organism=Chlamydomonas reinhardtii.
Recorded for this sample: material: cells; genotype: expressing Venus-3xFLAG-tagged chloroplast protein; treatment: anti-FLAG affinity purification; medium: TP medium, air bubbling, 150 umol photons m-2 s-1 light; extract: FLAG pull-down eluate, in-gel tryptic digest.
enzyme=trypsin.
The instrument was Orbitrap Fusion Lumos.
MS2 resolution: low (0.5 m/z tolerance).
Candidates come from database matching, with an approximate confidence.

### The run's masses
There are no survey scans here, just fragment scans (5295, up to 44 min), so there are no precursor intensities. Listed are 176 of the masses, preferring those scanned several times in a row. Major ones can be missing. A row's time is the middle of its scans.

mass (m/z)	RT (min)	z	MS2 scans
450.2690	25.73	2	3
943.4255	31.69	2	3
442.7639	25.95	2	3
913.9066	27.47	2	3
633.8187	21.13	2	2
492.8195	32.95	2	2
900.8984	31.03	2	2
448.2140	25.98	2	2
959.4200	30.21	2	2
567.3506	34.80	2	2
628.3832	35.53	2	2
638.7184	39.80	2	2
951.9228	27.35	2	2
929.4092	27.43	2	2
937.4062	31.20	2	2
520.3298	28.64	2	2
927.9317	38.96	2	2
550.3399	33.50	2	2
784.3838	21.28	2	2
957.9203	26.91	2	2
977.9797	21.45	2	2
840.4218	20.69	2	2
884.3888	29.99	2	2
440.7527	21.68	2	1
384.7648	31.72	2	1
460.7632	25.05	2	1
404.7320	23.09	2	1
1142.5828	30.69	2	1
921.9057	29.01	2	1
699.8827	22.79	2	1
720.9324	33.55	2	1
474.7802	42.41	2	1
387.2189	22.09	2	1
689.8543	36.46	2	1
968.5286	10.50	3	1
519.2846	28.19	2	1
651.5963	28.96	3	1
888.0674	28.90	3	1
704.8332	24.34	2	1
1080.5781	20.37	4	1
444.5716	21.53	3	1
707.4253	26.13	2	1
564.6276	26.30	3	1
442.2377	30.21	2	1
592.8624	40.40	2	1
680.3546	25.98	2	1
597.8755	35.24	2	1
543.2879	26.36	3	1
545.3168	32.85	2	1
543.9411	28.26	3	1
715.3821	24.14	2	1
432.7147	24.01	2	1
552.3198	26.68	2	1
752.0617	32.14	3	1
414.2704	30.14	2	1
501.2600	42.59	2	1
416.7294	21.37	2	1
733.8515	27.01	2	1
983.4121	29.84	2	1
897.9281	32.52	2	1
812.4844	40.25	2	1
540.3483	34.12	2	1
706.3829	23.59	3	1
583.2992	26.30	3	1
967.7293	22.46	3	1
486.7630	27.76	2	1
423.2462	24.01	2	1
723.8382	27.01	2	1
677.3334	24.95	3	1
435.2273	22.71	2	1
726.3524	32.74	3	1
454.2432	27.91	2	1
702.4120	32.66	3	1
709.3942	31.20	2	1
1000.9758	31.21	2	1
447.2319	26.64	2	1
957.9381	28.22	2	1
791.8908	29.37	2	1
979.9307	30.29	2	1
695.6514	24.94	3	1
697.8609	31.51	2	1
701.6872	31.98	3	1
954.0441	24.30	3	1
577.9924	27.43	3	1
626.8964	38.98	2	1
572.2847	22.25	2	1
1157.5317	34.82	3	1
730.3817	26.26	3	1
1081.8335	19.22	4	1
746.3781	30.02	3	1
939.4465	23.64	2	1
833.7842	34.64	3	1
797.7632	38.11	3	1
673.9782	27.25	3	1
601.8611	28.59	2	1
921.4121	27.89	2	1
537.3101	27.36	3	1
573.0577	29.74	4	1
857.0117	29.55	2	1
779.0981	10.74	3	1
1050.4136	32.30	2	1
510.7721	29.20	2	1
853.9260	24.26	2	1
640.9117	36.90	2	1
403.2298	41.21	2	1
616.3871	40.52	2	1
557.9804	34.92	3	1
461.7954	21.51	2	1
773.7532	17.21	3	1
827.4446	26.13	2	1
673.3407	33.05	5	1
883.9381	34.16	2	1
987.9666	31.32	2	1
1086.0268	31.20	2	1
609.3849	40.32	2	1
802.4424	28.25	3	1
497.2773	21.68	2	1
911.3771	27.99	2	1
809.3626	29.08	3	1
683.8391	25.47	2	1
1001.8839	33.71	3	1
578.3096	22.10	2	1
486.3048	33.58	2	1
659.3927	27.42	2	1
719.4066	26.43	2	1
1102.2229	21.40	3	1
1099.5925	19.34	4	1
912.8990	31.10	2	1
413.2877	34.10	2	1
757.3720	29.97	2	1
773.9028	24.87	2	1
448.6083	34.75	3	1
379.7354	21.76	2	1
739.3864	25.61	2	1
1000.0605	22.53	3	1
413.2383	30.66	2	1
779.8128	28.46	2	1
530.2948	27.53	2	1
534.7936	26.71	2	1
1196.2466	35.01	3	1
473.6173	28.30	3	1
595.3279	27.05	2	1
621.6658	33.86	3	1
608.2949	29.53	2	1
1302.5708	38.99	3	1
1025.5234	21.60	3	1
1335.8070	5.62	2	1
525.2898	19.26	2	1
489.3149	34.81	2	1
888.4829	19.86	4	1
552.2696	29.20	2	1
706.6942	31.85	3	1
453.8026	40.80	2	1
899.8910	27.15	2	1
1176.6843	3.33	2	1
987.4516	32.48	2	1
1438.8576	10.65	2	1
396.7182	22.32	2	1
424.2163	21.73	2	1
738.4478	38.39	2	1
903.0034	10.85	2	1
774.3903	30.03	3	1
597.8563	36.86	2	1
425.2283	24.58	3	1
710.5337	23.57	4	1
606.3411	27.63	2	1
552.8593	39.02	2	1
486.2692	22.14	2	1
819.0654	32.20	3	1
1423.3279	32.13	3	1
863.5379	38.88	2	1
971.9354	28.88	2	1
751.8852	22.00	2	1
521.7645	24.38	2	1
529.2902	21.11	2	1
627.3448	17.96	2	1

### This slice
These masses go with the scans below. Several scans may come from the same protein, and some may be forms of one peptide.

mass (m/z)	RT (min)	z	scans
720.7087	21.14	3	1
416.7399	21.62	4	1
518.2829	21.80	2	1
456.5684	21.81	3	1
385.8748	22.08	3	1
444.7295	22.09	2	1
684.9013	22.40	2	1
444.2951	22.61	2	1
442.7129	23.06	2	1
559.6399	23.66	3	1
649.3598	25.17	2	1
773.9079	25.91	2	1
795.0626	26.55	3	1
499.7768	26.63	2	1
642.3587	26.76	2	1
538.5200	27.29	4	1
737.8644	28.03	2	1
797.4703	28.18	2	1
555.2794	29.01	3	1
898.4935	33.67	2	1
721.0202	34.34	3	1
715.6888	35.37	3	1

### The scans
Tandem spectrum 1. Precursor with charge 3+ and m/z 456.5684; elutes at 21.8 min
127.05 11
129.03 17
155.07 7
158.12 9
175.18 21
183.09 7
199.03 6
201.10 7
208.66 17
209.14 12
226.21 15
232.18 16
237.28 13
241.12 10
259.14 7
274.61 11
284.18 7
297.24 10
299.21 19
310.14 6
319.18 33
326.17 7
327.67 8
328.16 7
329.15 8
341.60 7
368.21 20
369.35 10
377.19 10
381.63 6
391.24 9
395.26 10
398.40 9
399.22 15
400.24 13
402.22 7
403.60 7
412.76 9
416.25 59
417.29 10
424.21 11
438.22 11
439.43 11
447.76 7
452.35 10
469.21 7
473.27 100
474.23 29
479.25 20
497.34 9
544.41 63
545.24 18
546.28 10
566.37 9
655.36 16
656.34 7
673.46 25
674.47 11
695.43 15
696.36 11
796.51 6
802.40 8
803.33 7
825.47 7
Sequences that fit: {"PKAAPTEEAGPSGR": "near certain, 99%"}
Fragment annotation: 473.27 y5, 544.41 y6, 416.25 y4, 319.18 y3, 474.23 y5 isotope, 673.46 y7, 175.18 y1, 368.21 b4, 545.24 y6 isotope, 208.66 y4 2+, 232.18 y2, 655.36 y7-H2O, 226.21 b2, 695.43 b7, 399.22 y4-NH3, 237.28 y5 2+, 674.47 y7 isotope, 417.29 y4 isotope, 452.35 y9 2+, 297.24 b3, 412.76 b8 2+, 566.37 b6, 158.12 y1-NH3, 802.40 y8, 328.16 y7-H2O 2+

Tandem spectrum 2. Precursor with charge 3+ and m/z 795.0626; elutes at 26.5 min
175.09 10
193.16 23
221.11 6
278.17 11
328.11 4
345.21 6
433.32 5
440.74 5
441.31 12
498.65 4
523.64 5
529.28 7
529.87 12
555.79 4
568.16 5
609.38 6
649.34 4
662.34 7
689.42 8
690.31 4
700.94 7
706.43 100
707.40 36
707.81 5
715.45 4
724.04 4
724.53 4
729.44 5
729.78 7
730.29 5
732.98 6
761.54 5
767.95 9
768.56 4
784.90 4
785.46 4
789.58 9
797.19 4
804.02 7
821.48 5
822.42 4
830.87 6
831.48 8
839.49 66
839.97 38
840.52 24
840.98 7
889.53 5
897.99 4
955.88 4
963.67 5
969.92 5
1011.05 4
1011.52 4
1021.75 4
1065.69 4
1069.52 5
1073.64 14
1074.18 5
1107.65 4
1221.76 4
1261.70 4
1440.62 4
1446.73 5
Sequences that fit: {"GYGYLEDRRPAANVDPYTVAR": "near certain, 99%"}
Fragment annotation: 706.43 y6, 839.49 b15 2+, 707.40 y6 isotope, 193.16 a2, 441.31 b4, 278.17 b3, 175.09 y1, 689.42 y6-NH3, 609.38 y5, 345.21 y3, 221.11 b2, 821.48 y7, 1446.73 b13-NH3, 1069.52 b19 2+, 690.31 y6-NH3 isotope, 555.79 b9 2+, 1011.05 b18-H2O 2+, 715.45 y13 2+

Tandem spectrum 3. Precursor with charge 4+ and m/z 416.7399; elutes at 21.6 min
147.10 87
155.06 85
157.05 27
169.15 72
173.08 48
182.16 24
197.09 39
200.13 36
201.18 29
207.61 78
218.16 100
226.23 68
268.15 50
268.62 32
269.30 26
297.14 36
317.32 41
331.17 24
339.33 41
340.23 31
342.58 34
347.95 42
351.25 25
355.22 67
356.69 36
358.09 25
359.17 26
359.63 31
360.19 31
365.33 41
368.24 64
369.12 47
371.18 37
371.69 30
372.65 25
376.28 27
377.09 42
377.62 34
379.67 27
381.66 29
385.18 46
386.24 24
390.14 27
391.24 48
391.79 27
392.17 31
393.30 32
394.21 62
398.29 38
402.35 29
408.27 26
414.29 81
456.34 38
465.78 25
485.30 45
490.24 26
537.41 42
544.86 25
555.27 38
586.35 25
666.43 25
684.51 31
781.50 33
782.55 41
Sequences that fit: {"EAPKEEAKPAKAPVAK": "near certain, 99%"}
Fragment annotation: 218.16 y2, 147.10 y1, 414.29 y4, 391.24 y8 2+, 173.08 a2, 485.30 y5, 317.32 y3, 555.27 b5 or y11 2+, 200.13 y2-H2O, 781.50 y8, 684.51 y7, 408.27 b4-H2O, 666.43 y7-H2O, 351.25 b10 3+

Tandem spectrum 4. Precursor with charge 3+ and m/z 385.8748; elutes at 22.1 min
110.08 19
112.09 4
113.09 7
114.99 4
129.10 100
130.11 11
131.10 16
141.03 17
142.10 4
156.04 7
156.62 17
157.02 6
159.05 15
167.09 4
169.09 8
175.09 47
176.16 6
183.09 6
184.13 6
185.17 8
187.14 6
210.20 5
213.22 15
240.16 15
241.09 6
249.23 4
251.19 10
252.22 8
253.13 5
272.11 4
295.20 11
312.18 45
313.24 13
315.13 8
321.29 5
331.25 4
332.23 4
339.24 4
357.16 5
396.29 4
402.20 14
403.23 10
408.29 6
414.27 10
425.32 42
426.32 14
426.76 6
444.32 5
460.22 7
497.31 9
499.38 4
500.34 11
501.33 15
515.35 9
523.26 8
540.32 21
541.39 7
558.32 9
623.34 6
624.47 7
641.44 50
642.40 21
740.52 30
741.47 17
Sequences that fit: {"TGEKVTDLHR": "near certain, 99%"}
Fragment annotation: 641.44 y5, 175.09 y1, 312.18 y2, 425.32 y3, 740.52 y6, 540.32 y4, 642.40 y5 isotope, 110.08 immonium H, 141.03 b2-H2O, 741.47 y6 isotope, 156.62 y2 2+, 131.10 a2, 159.05 b2, 213.22 y3 2+, 426.32 y3 isotope, 295.20 y2-NH3, 515.35 b5, 497.31 b5-H2O, 523.26 y4-NH3, 541.39 y4 isotope, 408.29 y3-NH3, 321.29 y5 2+, 499.38 y8 2+

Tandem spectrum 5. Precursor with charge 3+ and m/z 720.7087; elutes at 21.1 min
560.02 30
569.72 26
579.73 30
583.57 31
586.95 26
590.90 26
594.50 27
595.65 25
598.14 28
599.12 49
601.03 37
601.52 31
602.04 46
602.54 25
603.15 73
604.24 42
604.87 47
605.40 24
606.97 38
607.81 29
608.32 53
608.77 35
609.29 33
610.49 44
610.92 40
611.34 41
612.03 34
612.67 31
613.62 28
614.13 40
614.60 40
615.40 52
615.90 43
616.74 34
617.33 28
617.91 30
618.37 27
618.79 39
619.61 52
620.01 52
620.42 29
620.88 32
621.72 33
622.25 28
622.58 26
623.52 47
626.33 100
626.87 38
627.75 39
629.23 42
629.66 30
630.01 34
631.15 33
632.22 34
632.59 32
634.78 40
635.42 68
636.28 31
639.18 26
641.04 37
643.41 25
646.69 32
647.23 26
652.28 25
Sequences that fit: none found

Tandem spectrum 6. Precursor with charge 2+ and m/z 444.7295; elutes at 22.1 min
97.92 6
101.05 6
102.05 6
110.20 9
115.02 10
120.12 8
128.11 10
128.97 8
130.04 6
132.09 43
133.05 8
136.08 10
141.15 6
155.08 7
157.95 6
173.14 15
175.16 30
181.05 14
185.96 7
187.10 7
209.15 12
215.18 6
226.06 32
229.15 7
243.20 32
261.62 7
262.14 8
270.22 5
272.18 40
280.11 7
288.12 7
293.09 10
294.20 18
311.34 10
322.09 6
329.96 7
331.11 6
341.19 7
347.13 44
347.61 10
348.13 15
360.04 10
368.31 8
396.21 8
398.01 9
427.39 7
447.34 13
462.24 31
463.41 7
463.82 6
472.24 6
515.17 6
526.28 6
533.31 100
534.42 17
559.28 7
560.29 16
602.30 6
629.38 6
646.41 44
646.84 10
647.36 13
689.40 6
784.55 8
Sequences that fit: {"NQIADTAR": "near certain, 99%"}
Fragment annotation: 533.31 y5, 347.13 y3, 646.41 y6, 243.20 b2, 226.06 b2-NH3, 462.24 y4, 175.16 y1, 534.42 y5 isotope, 427.39 b4, 229.15 y2-NH3, 463.41 y4 isotope, 215.18 a2, 629.38 y6-NH3

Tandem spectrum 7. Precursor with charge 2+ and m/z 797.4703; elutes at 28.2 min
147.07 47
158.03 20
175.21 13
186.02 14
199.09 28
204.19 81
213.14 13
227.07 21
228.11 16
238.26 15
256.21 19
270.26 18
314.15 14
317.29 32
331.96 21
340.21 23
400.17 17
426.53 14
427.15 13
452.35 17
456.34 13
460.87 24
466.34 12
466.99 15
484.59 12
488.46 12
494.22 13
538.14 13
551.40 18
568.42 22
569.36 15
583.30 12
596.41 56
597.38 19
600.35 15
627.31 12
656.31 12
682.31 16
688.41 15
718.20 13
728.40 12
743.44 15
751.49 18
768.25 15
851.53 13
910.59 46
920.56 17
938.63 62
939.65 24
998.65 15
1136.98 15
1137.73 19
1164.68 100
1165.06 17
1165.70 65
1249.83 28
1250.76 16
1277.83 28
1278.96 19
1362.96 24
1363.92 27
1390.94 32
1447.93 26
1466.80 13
Sequences that fit: {"VRVQLPGTSPELLGK": "near certain, 99%"}
Fragment annotation: 1164.68 b11, 204.19 y2, 938.63 b9, 596.41 b5, 147.07 y1, 910.59 a9, 1390.94 b13, 317.29 y3, 1249.83 a12, 1277.83 b12, 1447.93 b14, 939.65 b9 isotope, 568.42 a5, 1278.96 b12 isotope, 597.38 b5 isotope, 256.21 b2, 920.56 b9-H2O, 238.26 b2-H2O, 998.65 y10, 743.44 y7, 426.53 b8 2+, 851.53 b8, 656.31 y6, 466.34 b4-NH3

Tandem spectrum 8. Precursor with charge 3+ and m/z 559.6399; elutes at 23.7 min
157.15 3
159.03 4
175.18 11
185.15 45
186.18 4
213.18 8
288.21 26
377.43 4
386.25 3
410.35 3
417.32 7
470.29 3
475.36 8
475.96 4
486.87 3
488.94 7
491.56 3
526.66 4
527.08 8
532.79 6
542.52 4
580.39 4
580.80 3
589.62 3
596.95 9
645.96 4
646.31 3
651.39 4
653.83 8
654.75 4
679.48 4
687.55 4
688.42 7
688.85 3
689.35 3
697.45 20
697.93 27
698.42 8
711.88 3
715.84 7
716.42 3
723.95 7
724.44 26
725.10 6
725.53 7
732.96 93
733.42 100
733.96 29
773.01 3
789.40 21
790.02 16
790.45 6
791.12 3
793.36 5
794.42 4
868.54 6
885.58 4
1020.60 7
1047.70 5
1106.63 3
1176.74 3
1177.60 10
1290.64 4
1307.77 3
Sequences that fit: {"VIASNKDRNVYELR": "near certain, 99%"}
Fragment annotation: 732.96 y12 2+, 185.15 a2, 288.21 y2, 789.40 y13 2+, 697.45 y11 2+, 175.18 y1, 596.95 y9 2+, 213.18 b2, 475.36 y7 2+, 653.83 y10 2+, 417.32 y3, 532.79 y8 2+, 793.36 y6, 580.39 y4, 679.48 y5, 157.15 y1-H2O

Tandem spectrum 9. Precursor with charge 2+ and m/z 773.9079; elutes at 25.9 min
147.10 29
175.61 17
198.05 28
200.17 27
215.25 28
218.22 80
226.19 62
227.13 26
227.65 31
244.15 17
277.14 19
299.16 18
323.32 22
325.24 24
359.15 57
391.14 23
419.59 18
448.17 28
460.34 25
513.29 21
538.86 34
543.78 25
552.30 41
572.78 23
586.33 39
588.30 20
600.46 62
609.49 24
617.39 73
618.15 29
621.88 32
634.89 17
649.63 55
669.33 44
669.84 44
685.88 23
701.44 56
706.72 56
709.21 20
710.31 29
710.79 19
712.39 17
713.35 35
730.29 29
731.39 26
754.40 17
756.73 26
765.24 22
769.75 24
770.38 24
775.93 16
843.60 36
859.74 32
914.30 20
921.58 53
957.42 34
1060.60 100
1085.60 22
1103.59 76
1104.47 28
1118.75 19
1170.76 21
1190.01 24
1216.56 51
Sequences that fit: {"KDDKPEGGFEILAK": "near certain, 99%"}
Fragment annotation: 1060.60 y10, 218.22 y2, 1103.59 b10, 226.19 b2-H2O, 359.15 b3, 1216.56 b11, 552.30 b10 2+, 713.35 b6, 957.42 b9-NH3, 147.10 y1, 1104.47 b10 isotope, 200.17 y2-H2O, 770.38 b7, 244.15 b2

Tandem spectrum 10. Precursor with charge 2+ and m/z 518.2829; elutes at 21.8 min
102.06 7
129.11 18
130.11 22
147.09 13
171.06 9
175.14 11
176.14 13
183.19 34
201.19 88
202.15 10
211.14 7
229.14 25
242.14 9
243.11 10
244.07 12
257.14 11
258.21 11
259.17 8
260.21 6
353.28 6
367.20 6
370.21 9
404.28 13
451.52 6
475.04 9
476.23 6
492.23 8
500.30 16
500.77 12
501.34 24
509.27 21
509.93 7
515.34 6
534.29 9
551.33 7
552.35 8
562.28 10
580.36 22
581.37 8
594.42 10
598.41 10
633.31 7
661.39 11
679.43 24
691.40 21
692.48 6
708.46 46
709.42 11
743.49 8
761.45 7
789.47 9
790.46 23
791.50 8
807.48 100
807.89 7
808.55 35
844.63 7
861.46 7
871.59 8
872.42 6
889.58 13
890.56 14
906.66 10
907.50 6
Sequences that fit: {"EVVNRYQK": "near certain, 99%"}
Fragment annotation: 807.48 y6, 201.19 a2, 708.46 y5, 229.14 b2, 790.46 y6-NH3, 130.11 y1-NH3, 580.36 b5-H2O, 509.27 p-H2O 2+, 691.40 y5-NH3, 129.11 y1-H2O, 404.28 y6 2+, 889.58 b7 or y7-NH3, 147.09 y1, 258.21 y2-NH3, 709.42 y5 isotope, 257.14 y2-H2O, 598.41 b5, 594.42 y4, 906.66 y7, 789.47 y6-H2O, 743.49 b6-H2O, 791.50 y6-NH3 isotope, 871.59 b7-H2O, 102.06 a1, 211.14 b2-H2O, 861.46 a7, 761.45 b6, 907.50 y7 isotope, 692.48 y5-NH3 isotope

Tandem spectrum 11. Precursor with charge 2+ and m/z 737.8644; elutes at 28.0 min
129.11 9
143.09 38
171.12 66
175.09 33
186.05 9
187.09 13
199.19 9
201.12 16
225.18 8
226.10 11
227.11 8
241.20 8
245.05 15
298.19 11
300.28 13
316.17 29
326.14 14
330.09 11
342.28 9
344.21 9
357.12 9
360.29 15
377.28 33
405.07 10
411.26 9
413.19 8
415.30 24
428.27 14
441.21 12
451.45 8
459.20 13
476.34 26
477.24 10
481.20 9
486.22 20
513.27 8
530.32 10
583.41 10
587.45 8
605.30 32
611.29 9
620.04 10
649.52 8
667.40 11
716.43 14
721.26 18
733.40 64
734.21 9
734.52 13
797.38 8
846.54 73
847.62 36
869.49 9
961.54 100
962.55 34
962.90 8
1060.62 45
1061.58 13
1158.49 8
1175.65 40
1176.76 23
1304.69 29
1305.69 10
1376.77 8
Sequences that fit: {"VAEDVDLQEVAMR": "near certain, 99%"}
Fragment annotation: 961.54 y8, 846.54 y7, 171.12 b2, 733.40 y6, 1060.62 y9, 1175.65 y10, 143.09 a2, 847.62 y7 isotope, 962.55 y8 isotope, 175.09 y1, 377.28 y3, 605.30 y5, 1304.69 y11, 476.34 y4, 415.30 b4, 1176.76 y10 isotope, 360.29 y3-NH3, 716.43 y6-NH3, 1061.58 y9 isotope, 300.28 b3, 477.24 y4 isotope, 1305.69 y11 isotope, 611.29 b6-H2O, 734.21 y6 isotope, 587.45 y5-H2O, 1158.49 y10-NH3

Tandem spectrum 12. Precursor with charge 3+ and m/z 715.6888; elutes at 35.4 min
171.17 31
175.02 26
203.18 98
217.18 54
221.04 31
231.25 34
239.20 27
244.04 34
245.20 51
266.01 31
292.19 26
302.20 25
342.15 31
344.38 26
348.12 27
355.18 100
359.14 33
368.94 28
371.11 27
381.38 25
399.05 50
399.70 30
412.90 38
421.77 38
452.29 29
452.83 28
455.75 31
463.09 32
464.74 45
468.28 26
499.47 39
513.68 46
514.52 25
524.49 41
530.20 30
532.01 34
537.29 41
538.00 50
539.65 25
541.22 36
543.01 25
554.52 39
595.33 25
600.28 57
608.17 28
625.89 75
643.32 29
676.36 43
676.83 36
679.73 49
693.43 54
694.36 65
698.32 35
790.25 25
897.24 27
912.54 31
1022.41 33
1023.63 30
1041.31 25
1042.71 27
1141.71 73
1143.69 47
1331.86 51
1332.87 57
Sequences that fit: {"VMAPFTPFLTESMYQNLR": "near certain, 99%"}
Fragment annotation: 203.18 a2, 1141.71 y9, 693.43 y5, 412.90 y6 2+, 231.25 b2, 530.20 y4, 175.02 y1, 302.20 b3, 381.38 b4-H2O

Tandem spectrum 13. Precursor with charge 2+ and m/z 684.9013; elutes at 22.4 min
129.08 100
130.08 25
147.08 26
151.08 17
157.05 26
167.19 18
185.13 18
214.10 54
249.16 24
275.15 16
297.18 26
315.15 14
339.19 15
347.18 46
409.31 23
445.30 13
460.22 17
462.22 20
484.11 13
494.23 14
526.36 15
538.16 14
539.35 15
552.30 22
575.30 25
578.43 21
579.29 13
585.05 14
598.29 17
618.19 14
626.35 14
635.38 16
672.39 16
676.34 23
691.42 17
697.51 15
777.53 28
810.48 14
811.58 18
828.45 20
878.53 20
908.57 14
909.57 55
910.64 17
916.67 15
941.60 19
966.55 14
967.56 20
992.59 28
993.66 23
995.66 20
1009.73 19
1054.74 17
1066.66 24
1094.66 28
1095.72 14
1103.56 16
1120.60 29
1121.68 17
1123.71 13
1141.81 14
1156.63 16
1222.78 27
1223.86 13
Sequences that fit: {"VNTLIRPDGQKK": "near certain, 99%"}
Fragment annotation: 129.08 y1-H2O, 909.57 b8, 214.10 b2, 1094.66 b10, 777.53 b7-NH3, 1222.78 b11, 147.08 y1, 297.18 b3-H2O, 575.30 y5, 1066.66 a10, 578.43 y10 2+, 828.45 y7, 941.60 y8, 460.22 y4, 1054.74 y9, 910.64 b8 isotope, 635.38 y11 2+, 275.15 y2, 672.39 y6, 697.51 b6, 315.15 b3, 810.48 y7-H2O, 1095.72 b10 isotope, 966.55 b9, 1223.86 b11 isotope

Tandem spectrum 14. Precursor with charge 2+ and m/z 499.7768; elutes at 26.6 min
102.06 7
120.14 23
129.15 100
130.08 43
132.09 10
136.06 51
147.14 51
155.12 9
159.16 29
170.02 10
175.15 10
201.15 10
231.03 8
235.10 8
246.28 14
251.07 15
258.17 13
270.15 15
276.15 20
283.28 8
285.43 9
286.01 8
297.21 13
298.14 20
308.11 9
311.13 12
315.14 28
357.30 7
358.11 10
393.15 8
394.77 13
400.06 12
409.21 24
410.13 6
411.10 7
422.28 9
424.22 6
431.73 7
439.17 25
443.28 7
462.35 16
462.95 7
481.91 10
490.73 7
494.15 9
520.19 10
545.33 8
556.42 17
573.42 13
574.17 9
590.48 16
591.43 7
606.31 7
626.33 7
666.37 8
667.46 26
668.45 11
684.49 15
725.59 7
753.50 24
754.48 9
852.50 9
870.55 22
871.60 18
Sequences that fit: {"KWQFYVK": "near certain, 99%"}
Fragment annotation: 129.15 y1-H2O, 136.06 immonium Y, 147.14 y1, 159.16 immonium W, 315.14 b2, 667.46 y5-NH3, 409.21 y3, 753.50 b5, 120.14 immonium F, 870.55 y6, 556.42 y4, 590.48 b4, 684.49 y5, 246.28 y2, 573.42 b4-NH3, 297.21 b2-H2O, 668.45 y5-NH3 isotope, 754.48 b5 isotope, 852.50 b6, 666.37 y5-H2O, 591.43 b4 isotope, 443.28 b3, 410.13 y3 isotope

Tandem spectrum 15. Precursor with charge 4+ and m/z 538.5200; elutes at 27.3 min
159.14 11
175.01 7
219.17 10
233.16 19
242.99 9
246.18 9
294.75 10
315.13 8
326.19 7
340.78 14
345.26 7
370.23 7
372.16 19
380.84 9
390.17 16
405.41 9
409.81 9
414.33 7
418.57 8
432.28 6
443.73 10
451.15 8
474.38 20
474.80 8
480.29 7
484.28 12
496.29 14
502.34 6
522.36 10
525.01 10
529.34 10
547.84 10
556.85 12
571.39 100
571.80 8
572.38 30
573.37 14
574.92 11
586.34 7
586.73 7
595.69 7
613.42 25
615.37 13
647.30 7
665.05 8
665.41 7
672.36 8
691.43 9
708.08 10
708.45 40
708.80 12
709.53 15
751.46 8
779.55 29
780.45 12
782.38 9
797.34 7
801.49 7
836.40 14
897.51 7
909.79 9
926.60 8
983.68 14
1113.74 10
Sequences that fit: {"TGNSKGYAFIEFQHPEVAR": "near certain, 99%"}
Fragment annotation: 571.39 y5, 708.45 y6 or b7, 779.55 b8, 613.42 y10 2+, 474.38 y4, 983.68 y8, 836.40 y7, 556.85 y9 2+, 780.45 b8 isotope, 159.14 b2, 246.18 y2, 691.43 b7-NH3 or y6-NH3, 751.46 a8, 926.60 b9, 665.41 y17 3+, 345.26 y3

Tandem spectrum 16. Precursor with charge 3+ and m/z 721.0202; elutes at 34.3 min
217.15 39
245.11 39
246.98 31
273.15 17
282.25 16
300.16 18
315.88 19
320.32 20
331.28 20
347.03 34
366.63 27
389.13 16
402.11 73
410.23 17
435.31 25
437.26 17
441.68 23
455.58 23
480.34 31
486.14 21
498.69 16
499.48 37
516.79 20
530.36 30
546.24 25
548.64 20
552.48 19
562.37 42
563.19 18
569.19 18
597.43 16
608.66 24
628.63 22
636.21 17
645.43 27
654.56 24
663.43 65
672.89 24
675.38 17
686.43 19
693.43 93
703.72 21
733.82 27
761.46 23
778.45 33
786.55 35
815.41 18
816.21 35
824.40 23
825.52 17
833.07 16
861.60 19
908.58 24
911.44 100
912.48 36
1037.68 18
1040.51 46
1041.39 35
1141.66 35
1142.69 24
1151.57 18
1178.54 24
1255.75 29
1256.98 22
Compared with scan 12, the neutral mass is about 15.99 Da heavier. The peaks in common include scan 12's y4, y5 and y9. Shifted by that mass: that scan's b2 to 246.98.
Sequences that fit: {"VM[+15.9949]APFTPFLTESMYQNLR": "near certain, 99%"}
Fragment annotation: 911.44 y7, 693.43 y5, 402.11 y3, 663.43 b6, 1040.51 y8, 562.37 b5, 912.48 y7 isotope, 1141.66 y9, 1041.39 y8 isotope, 816.21 b14 2+, 246.98 b2, 530.36 y4, 645.43 b6-H2O, 1142.69 y9 isotope, 824.40 y6, 552.48 b10-H2O 2+, 300.16 b3-H2O, 563.19 b5 isotope, 675.38 y5-H2O

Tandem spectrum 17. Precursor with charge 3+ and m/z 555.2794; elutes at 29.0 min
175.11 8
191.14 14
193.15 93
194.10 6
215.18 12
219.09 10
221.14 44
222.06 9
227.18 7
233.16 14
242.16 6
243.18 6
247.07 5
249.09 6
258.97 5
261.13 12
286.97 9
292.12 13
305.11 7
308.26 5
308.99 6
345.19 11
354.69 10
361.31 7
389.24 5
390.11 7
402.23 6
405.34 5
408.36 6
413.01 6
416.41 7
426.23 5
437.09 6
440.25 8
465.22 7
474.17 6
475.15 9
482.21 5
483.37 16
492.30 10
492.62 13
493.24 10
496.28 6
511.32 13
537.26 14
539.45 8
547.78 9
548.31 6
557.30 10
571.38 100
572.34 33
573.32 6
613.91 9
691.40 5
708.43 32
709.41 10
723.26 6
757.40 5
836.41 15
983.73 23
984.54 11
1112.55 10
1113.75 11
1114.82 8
Against scan 15, the neutral mass is about 487.23 Da lighter. The peaks in common include that scan's y3, y4, y5 and y7. Moved by the same mass: scan 15's b8 to 292.12 (b3 here).
Sequences that fit: {"GYAFIEFQHPEVAR": "near certain, 99%"}
Fragment annotation: 571.38 y5, 193.15 a2, 221.14 b2, 572.34 y5 isotope, 708.43 y6, 483.37 y8-H2O 2+, 836.41 y7, 292.12 b3, 492.62 y8 2+, 345.19 y3, 709.41 y6 isotope, 354.69 y6 2+, 1112.55 y9, 175.11 y1, 474.17 y4, 691.40 y6-NH3

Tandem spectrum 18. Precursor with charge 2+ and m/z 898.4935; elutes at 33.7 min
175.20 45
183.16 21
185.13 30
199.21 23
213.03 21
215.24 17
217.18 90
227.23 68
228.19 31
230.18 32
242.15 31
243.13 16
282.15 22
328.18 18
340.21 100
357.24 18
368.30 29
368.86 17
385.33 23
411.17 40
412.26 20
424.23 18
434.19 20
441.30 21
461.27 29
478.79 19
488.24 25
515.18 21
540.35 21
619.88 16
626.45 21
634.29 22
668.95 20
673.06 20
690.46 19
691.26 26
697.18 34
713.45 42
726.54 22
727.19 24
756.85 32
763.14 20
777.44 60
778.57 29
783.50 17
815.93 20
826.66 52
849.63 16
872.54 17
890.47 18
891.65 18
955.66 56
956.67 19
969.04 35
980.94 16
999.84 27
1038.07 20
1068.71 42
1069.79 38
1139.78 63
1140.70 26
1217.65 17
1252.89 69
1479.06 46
Sequences that fit: {"SETPEIAIELSLQPLR": "near certain, 99%"}
Fragment annotation: 217.18 b2, 1252.89 y11, 1139.78 y10, 955.66 y8, 826.66 y7, 1479.06 y13, 175.20 y1, 713.45 y6, 1068.71 y9, 368.30 y3-NH3, 1140.70 y10 isotope, 199.21 b2-H2O, 385.33 y3, 626.45 y5, 956.67 y8 isotope

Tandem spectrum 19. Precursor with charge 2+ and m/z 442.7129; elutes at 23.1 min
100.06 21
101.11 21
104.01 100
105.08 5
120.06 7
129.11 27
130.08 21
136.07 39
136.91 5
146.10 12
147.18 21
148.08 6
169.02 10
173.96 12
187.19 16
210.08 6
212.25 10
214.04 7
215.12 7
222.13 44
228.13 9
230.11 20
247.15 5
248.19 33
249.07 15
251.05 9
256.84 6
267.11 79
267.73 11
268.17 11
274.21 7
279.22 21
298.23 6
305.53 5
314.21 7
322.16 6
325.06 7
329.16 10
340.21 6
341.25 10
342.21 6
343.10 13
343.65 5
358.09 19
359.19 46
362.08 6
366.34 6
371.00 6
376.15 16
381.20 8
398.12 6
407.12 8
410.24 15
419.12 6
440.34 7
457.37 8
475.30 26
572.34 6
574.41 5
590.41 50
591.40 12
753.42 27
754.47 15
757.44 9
Sequences that fit: {"MYDVQTK": "near certain, 99%"}
Fragment annotation: 267.11 a2, 590.41 y5, 359.19 y3-NH3, 136.07 immonium Y, 248.19 y2, 753.42 y6, 129.11 y1-H2O, 475.30 y4, 147.18 y1, 376.15 y3, 410.24 b3, 754.47 y6 isotope, 591.40 y5 isotope, 457.37 y4-H2O, 572.34 y5-H2O

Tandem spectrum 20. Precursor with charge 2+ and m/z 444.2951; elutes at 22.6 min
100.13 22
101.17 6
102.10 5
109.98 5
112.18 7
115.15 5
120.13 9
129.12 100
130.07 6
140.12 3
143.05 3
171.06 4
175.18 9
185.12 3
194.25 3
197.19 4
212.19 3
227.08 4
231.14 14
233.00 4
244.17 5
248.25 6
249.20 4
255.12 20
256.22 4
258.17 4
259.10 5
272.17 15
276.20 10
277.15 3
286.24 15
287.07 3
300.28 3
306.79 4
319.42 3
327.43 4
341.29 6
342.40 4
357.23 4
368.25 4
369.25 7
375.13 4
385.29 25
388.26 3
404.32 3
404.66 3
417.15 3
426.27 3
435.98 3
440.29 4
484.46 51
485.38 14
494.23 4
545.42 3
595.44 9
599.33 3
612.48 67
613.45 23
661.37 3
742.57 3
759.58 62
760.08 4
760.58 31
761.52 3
Sequences that fit: {"KFKVIPR": "near certain, 99%"}
Fragment annotation: 612.48 y5, 759.58 y6, 484.46 y4, 385.29 y3, 613.45 y5 isotope, 255.12 y2-NH3, 272.17 y2, 276.20 b2, 120.13 immonium F, 175.18 y1, 595.44 y5-NH3, 248.25 a2, 259.10 b2-NH3, 258.17 b2-H2O, 368.25 y3-NH3, 404.32 b3

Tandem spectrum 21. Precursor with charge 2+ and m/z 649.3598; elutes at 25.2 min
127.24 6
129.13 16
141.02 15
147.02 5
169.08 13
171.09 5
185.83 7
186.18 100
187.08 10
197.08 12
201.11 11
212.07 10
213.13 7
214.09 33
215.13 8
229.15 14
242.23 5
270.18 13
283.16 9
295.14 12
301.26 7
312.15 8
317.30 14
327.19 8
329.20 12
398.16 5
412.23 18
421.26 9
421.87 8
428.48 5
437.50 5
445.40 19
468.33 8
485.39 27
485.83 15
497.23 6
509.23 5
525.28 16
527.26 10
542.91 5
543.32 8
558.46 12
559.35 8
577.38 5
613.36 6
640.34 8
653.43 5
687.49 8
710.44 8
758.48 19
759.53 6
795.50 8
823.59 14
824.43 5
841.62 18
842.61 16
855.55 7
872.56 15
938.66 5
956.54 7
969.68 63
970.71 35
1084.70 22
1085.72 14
Sequences that fit: {"NVDPNAELKGLK": "near certain, 99%"}
Fragment annotation: 186.18 a2, 969.68 y9, 970.71 y9 isotope, 214.09 b2, 485.39 y9 2+, 1084.70 y10, 758.48 y7, 445.40 y4, 129.13 y1-H2O, 872.56 y8, 317.30 y3, 1085.72 y10 isotope, 197.08 b2-NH3, 558.46 y5, 329.20 b3, 312.15 b3-NH3, 687.49 y6, 301.26 a3, 855.55 y8-NH3, 759.53 y7 isotope, 242.23 y2-H2O, 542.91 y10 2+

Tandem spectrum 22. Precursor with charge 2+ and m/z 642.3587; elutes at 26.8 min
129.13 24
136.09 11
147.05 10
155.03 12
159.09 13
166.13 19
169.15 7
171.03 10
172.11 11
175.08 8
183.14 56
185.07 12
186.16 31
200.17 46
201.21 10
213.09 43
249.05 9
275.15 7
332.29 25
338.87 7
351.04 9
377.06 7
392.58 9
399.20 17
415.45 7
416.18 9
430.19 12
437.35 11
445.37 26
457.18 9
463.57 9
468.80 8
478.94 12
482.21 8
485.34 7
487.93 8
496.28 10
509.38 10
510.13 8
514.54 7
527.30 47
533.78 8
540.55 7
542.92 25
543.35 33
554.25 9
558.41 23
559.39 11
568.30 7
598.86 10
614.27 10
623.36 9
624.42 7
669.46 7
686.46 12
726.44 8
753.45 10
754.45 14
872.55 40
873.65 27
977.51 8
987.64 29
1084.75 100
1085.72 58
Sequences that fit: {"AQPDWQILGKK": "near certain, 99%"}
Fragment annotation: 1084.75 y9, 1085.72 y9 isotope, 183.14 b2-NH3, 200.17 b2, 872.55 y7, 987.64 y8, 873.65 y7 isotope, 445.37 y4, 542.92 y9 2+, 332.29 y3, 129.13 y1-H2O, 558.41 y5, 159.09 immonium W, 686.46 y6, 172.11 a2, 147.05 y1, 726.44 b6, 669.46 y6-NH3, 275.15 y2, 485.34 y8-H2O 2+

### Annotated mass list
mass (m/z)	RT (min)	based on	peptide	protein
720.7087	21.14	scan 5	unlabelled	-
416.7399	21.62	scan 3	EAPKEEAKPAKAPVAK	Hyaluronan/mRNA-binding protein domain-containing protein (A8J087)
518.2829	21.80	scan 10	EVVNRYQK	isoleucine--tRNA ligase (A8J9F3)
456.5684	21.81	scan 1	PKAAPTEEAGPSGR	Uncharacterized protein (A8J450)
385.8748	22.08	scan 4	TGEKVTDLHR	isoleucine--tRNA ligase (A8J9F3)
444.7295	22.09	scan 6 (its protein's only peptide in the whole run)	NQIADTAR	3-oxoacyl-[acyl-carrier-protein] reductase (A8JDL8) (rests on one peptide)
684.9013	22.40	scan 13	VNTLIRPDGQKK	Large ribosomal subunit protein uL23c (A8J239)
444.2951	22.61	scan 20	KFKVIPR	Uncharacterized protein (A8J450)
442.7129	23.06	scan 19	MYDVQTK	Large ribosomal subunit protein uL23c (A8J239)
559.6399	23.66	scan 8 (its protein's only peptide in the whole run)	VIASNKDRNVYELR	Large ribosomal subunit protein eL22 (A8JI94) (rests on one peptide)
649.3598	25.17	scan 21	NVDPNAELKGLK	Hyaluronan/mRNA-binding protein domain-containing protein (A8J087)
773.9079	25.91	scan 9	KDDKPEGGFEILAK	isoleucine--tRNA ligase (A8J9F3)
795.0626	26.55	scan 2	GYGYLEDRRPAANVDPYTVAR	GLN2
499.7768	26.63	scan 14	KWQFYVK	60S ribosomal protein L13 (A8IUV7)
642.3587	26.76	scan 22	AQPDWQILGKK	isoleucine--tRNA ligase (A8J9F3)
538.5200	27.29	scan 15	TGNSKGYAFIEFQHPEVAR	Uncharacterized protein (A8J450)
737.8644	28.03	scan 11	VAEDVDLQEVAMR	AAA+ ATPase domain-containing protein (A8J6C7)
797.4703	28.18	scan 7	VRVQLPGTSPELLGK	AAA+ ATPase domain-containing protein (A8J6C7)
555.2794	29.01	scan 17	GYAFIEFQHPEVAR	Uncharacterized protein (A8J450)
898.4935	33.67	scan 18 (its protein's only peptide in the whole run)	SETPEIAIELSLQPLR	Uroporphyrinogen decarboxylase (A8I9S9) (rests on one peptide)
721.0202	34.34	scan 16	VM[+15.9949]APFTPFLTESMYQNLR	isoleucine--tRNA ligase (A8J9F3)
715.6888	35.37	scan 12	VMAPFTPFLTESMYQNLR	isoleucine--tRNA ligase (A8J9F3)

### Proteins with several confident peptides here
- Scans 1, 15, 17 and 20: 4 peptides of Uncharacterized protein (CHLRE_08g368500v5, A8J450). These scans cover residues 2-15, 61-79 and 116-122 of its 181 residues.
- Scans 3 and 21: 2 peptides of Hyaluronan/mRNA-binding protein domain-containing protein (CHLRE_09g393358v5, A8J087). These scans cover residues 31-46 and 221-232 of its 361 residues.
- Scans 4, 9, 10, 12, 16 and 22: 5 peptides of isoleucine--tRNA ligase (CHLRE_16g651750v5, A8J9F3). These scans cover residues 283-296, 514-523, 792-809, 914-924 and 1010-1017 of its 1177 residues.
- Scans 7 and 11: 2 peptides of AAA+ ATPase domain-containing protein (CHLRE_17g720050v5, A8J6C7). These scans cover residues 123-137 and 404-416 of its 689 residues.
- Scans 13 and 19: 2 peptides of Large ribosomal subunit protein uL23c (CHLRE_06g282500v5, A8J239). These scans cover residues 107-113 and 115-126 of its 147 residues.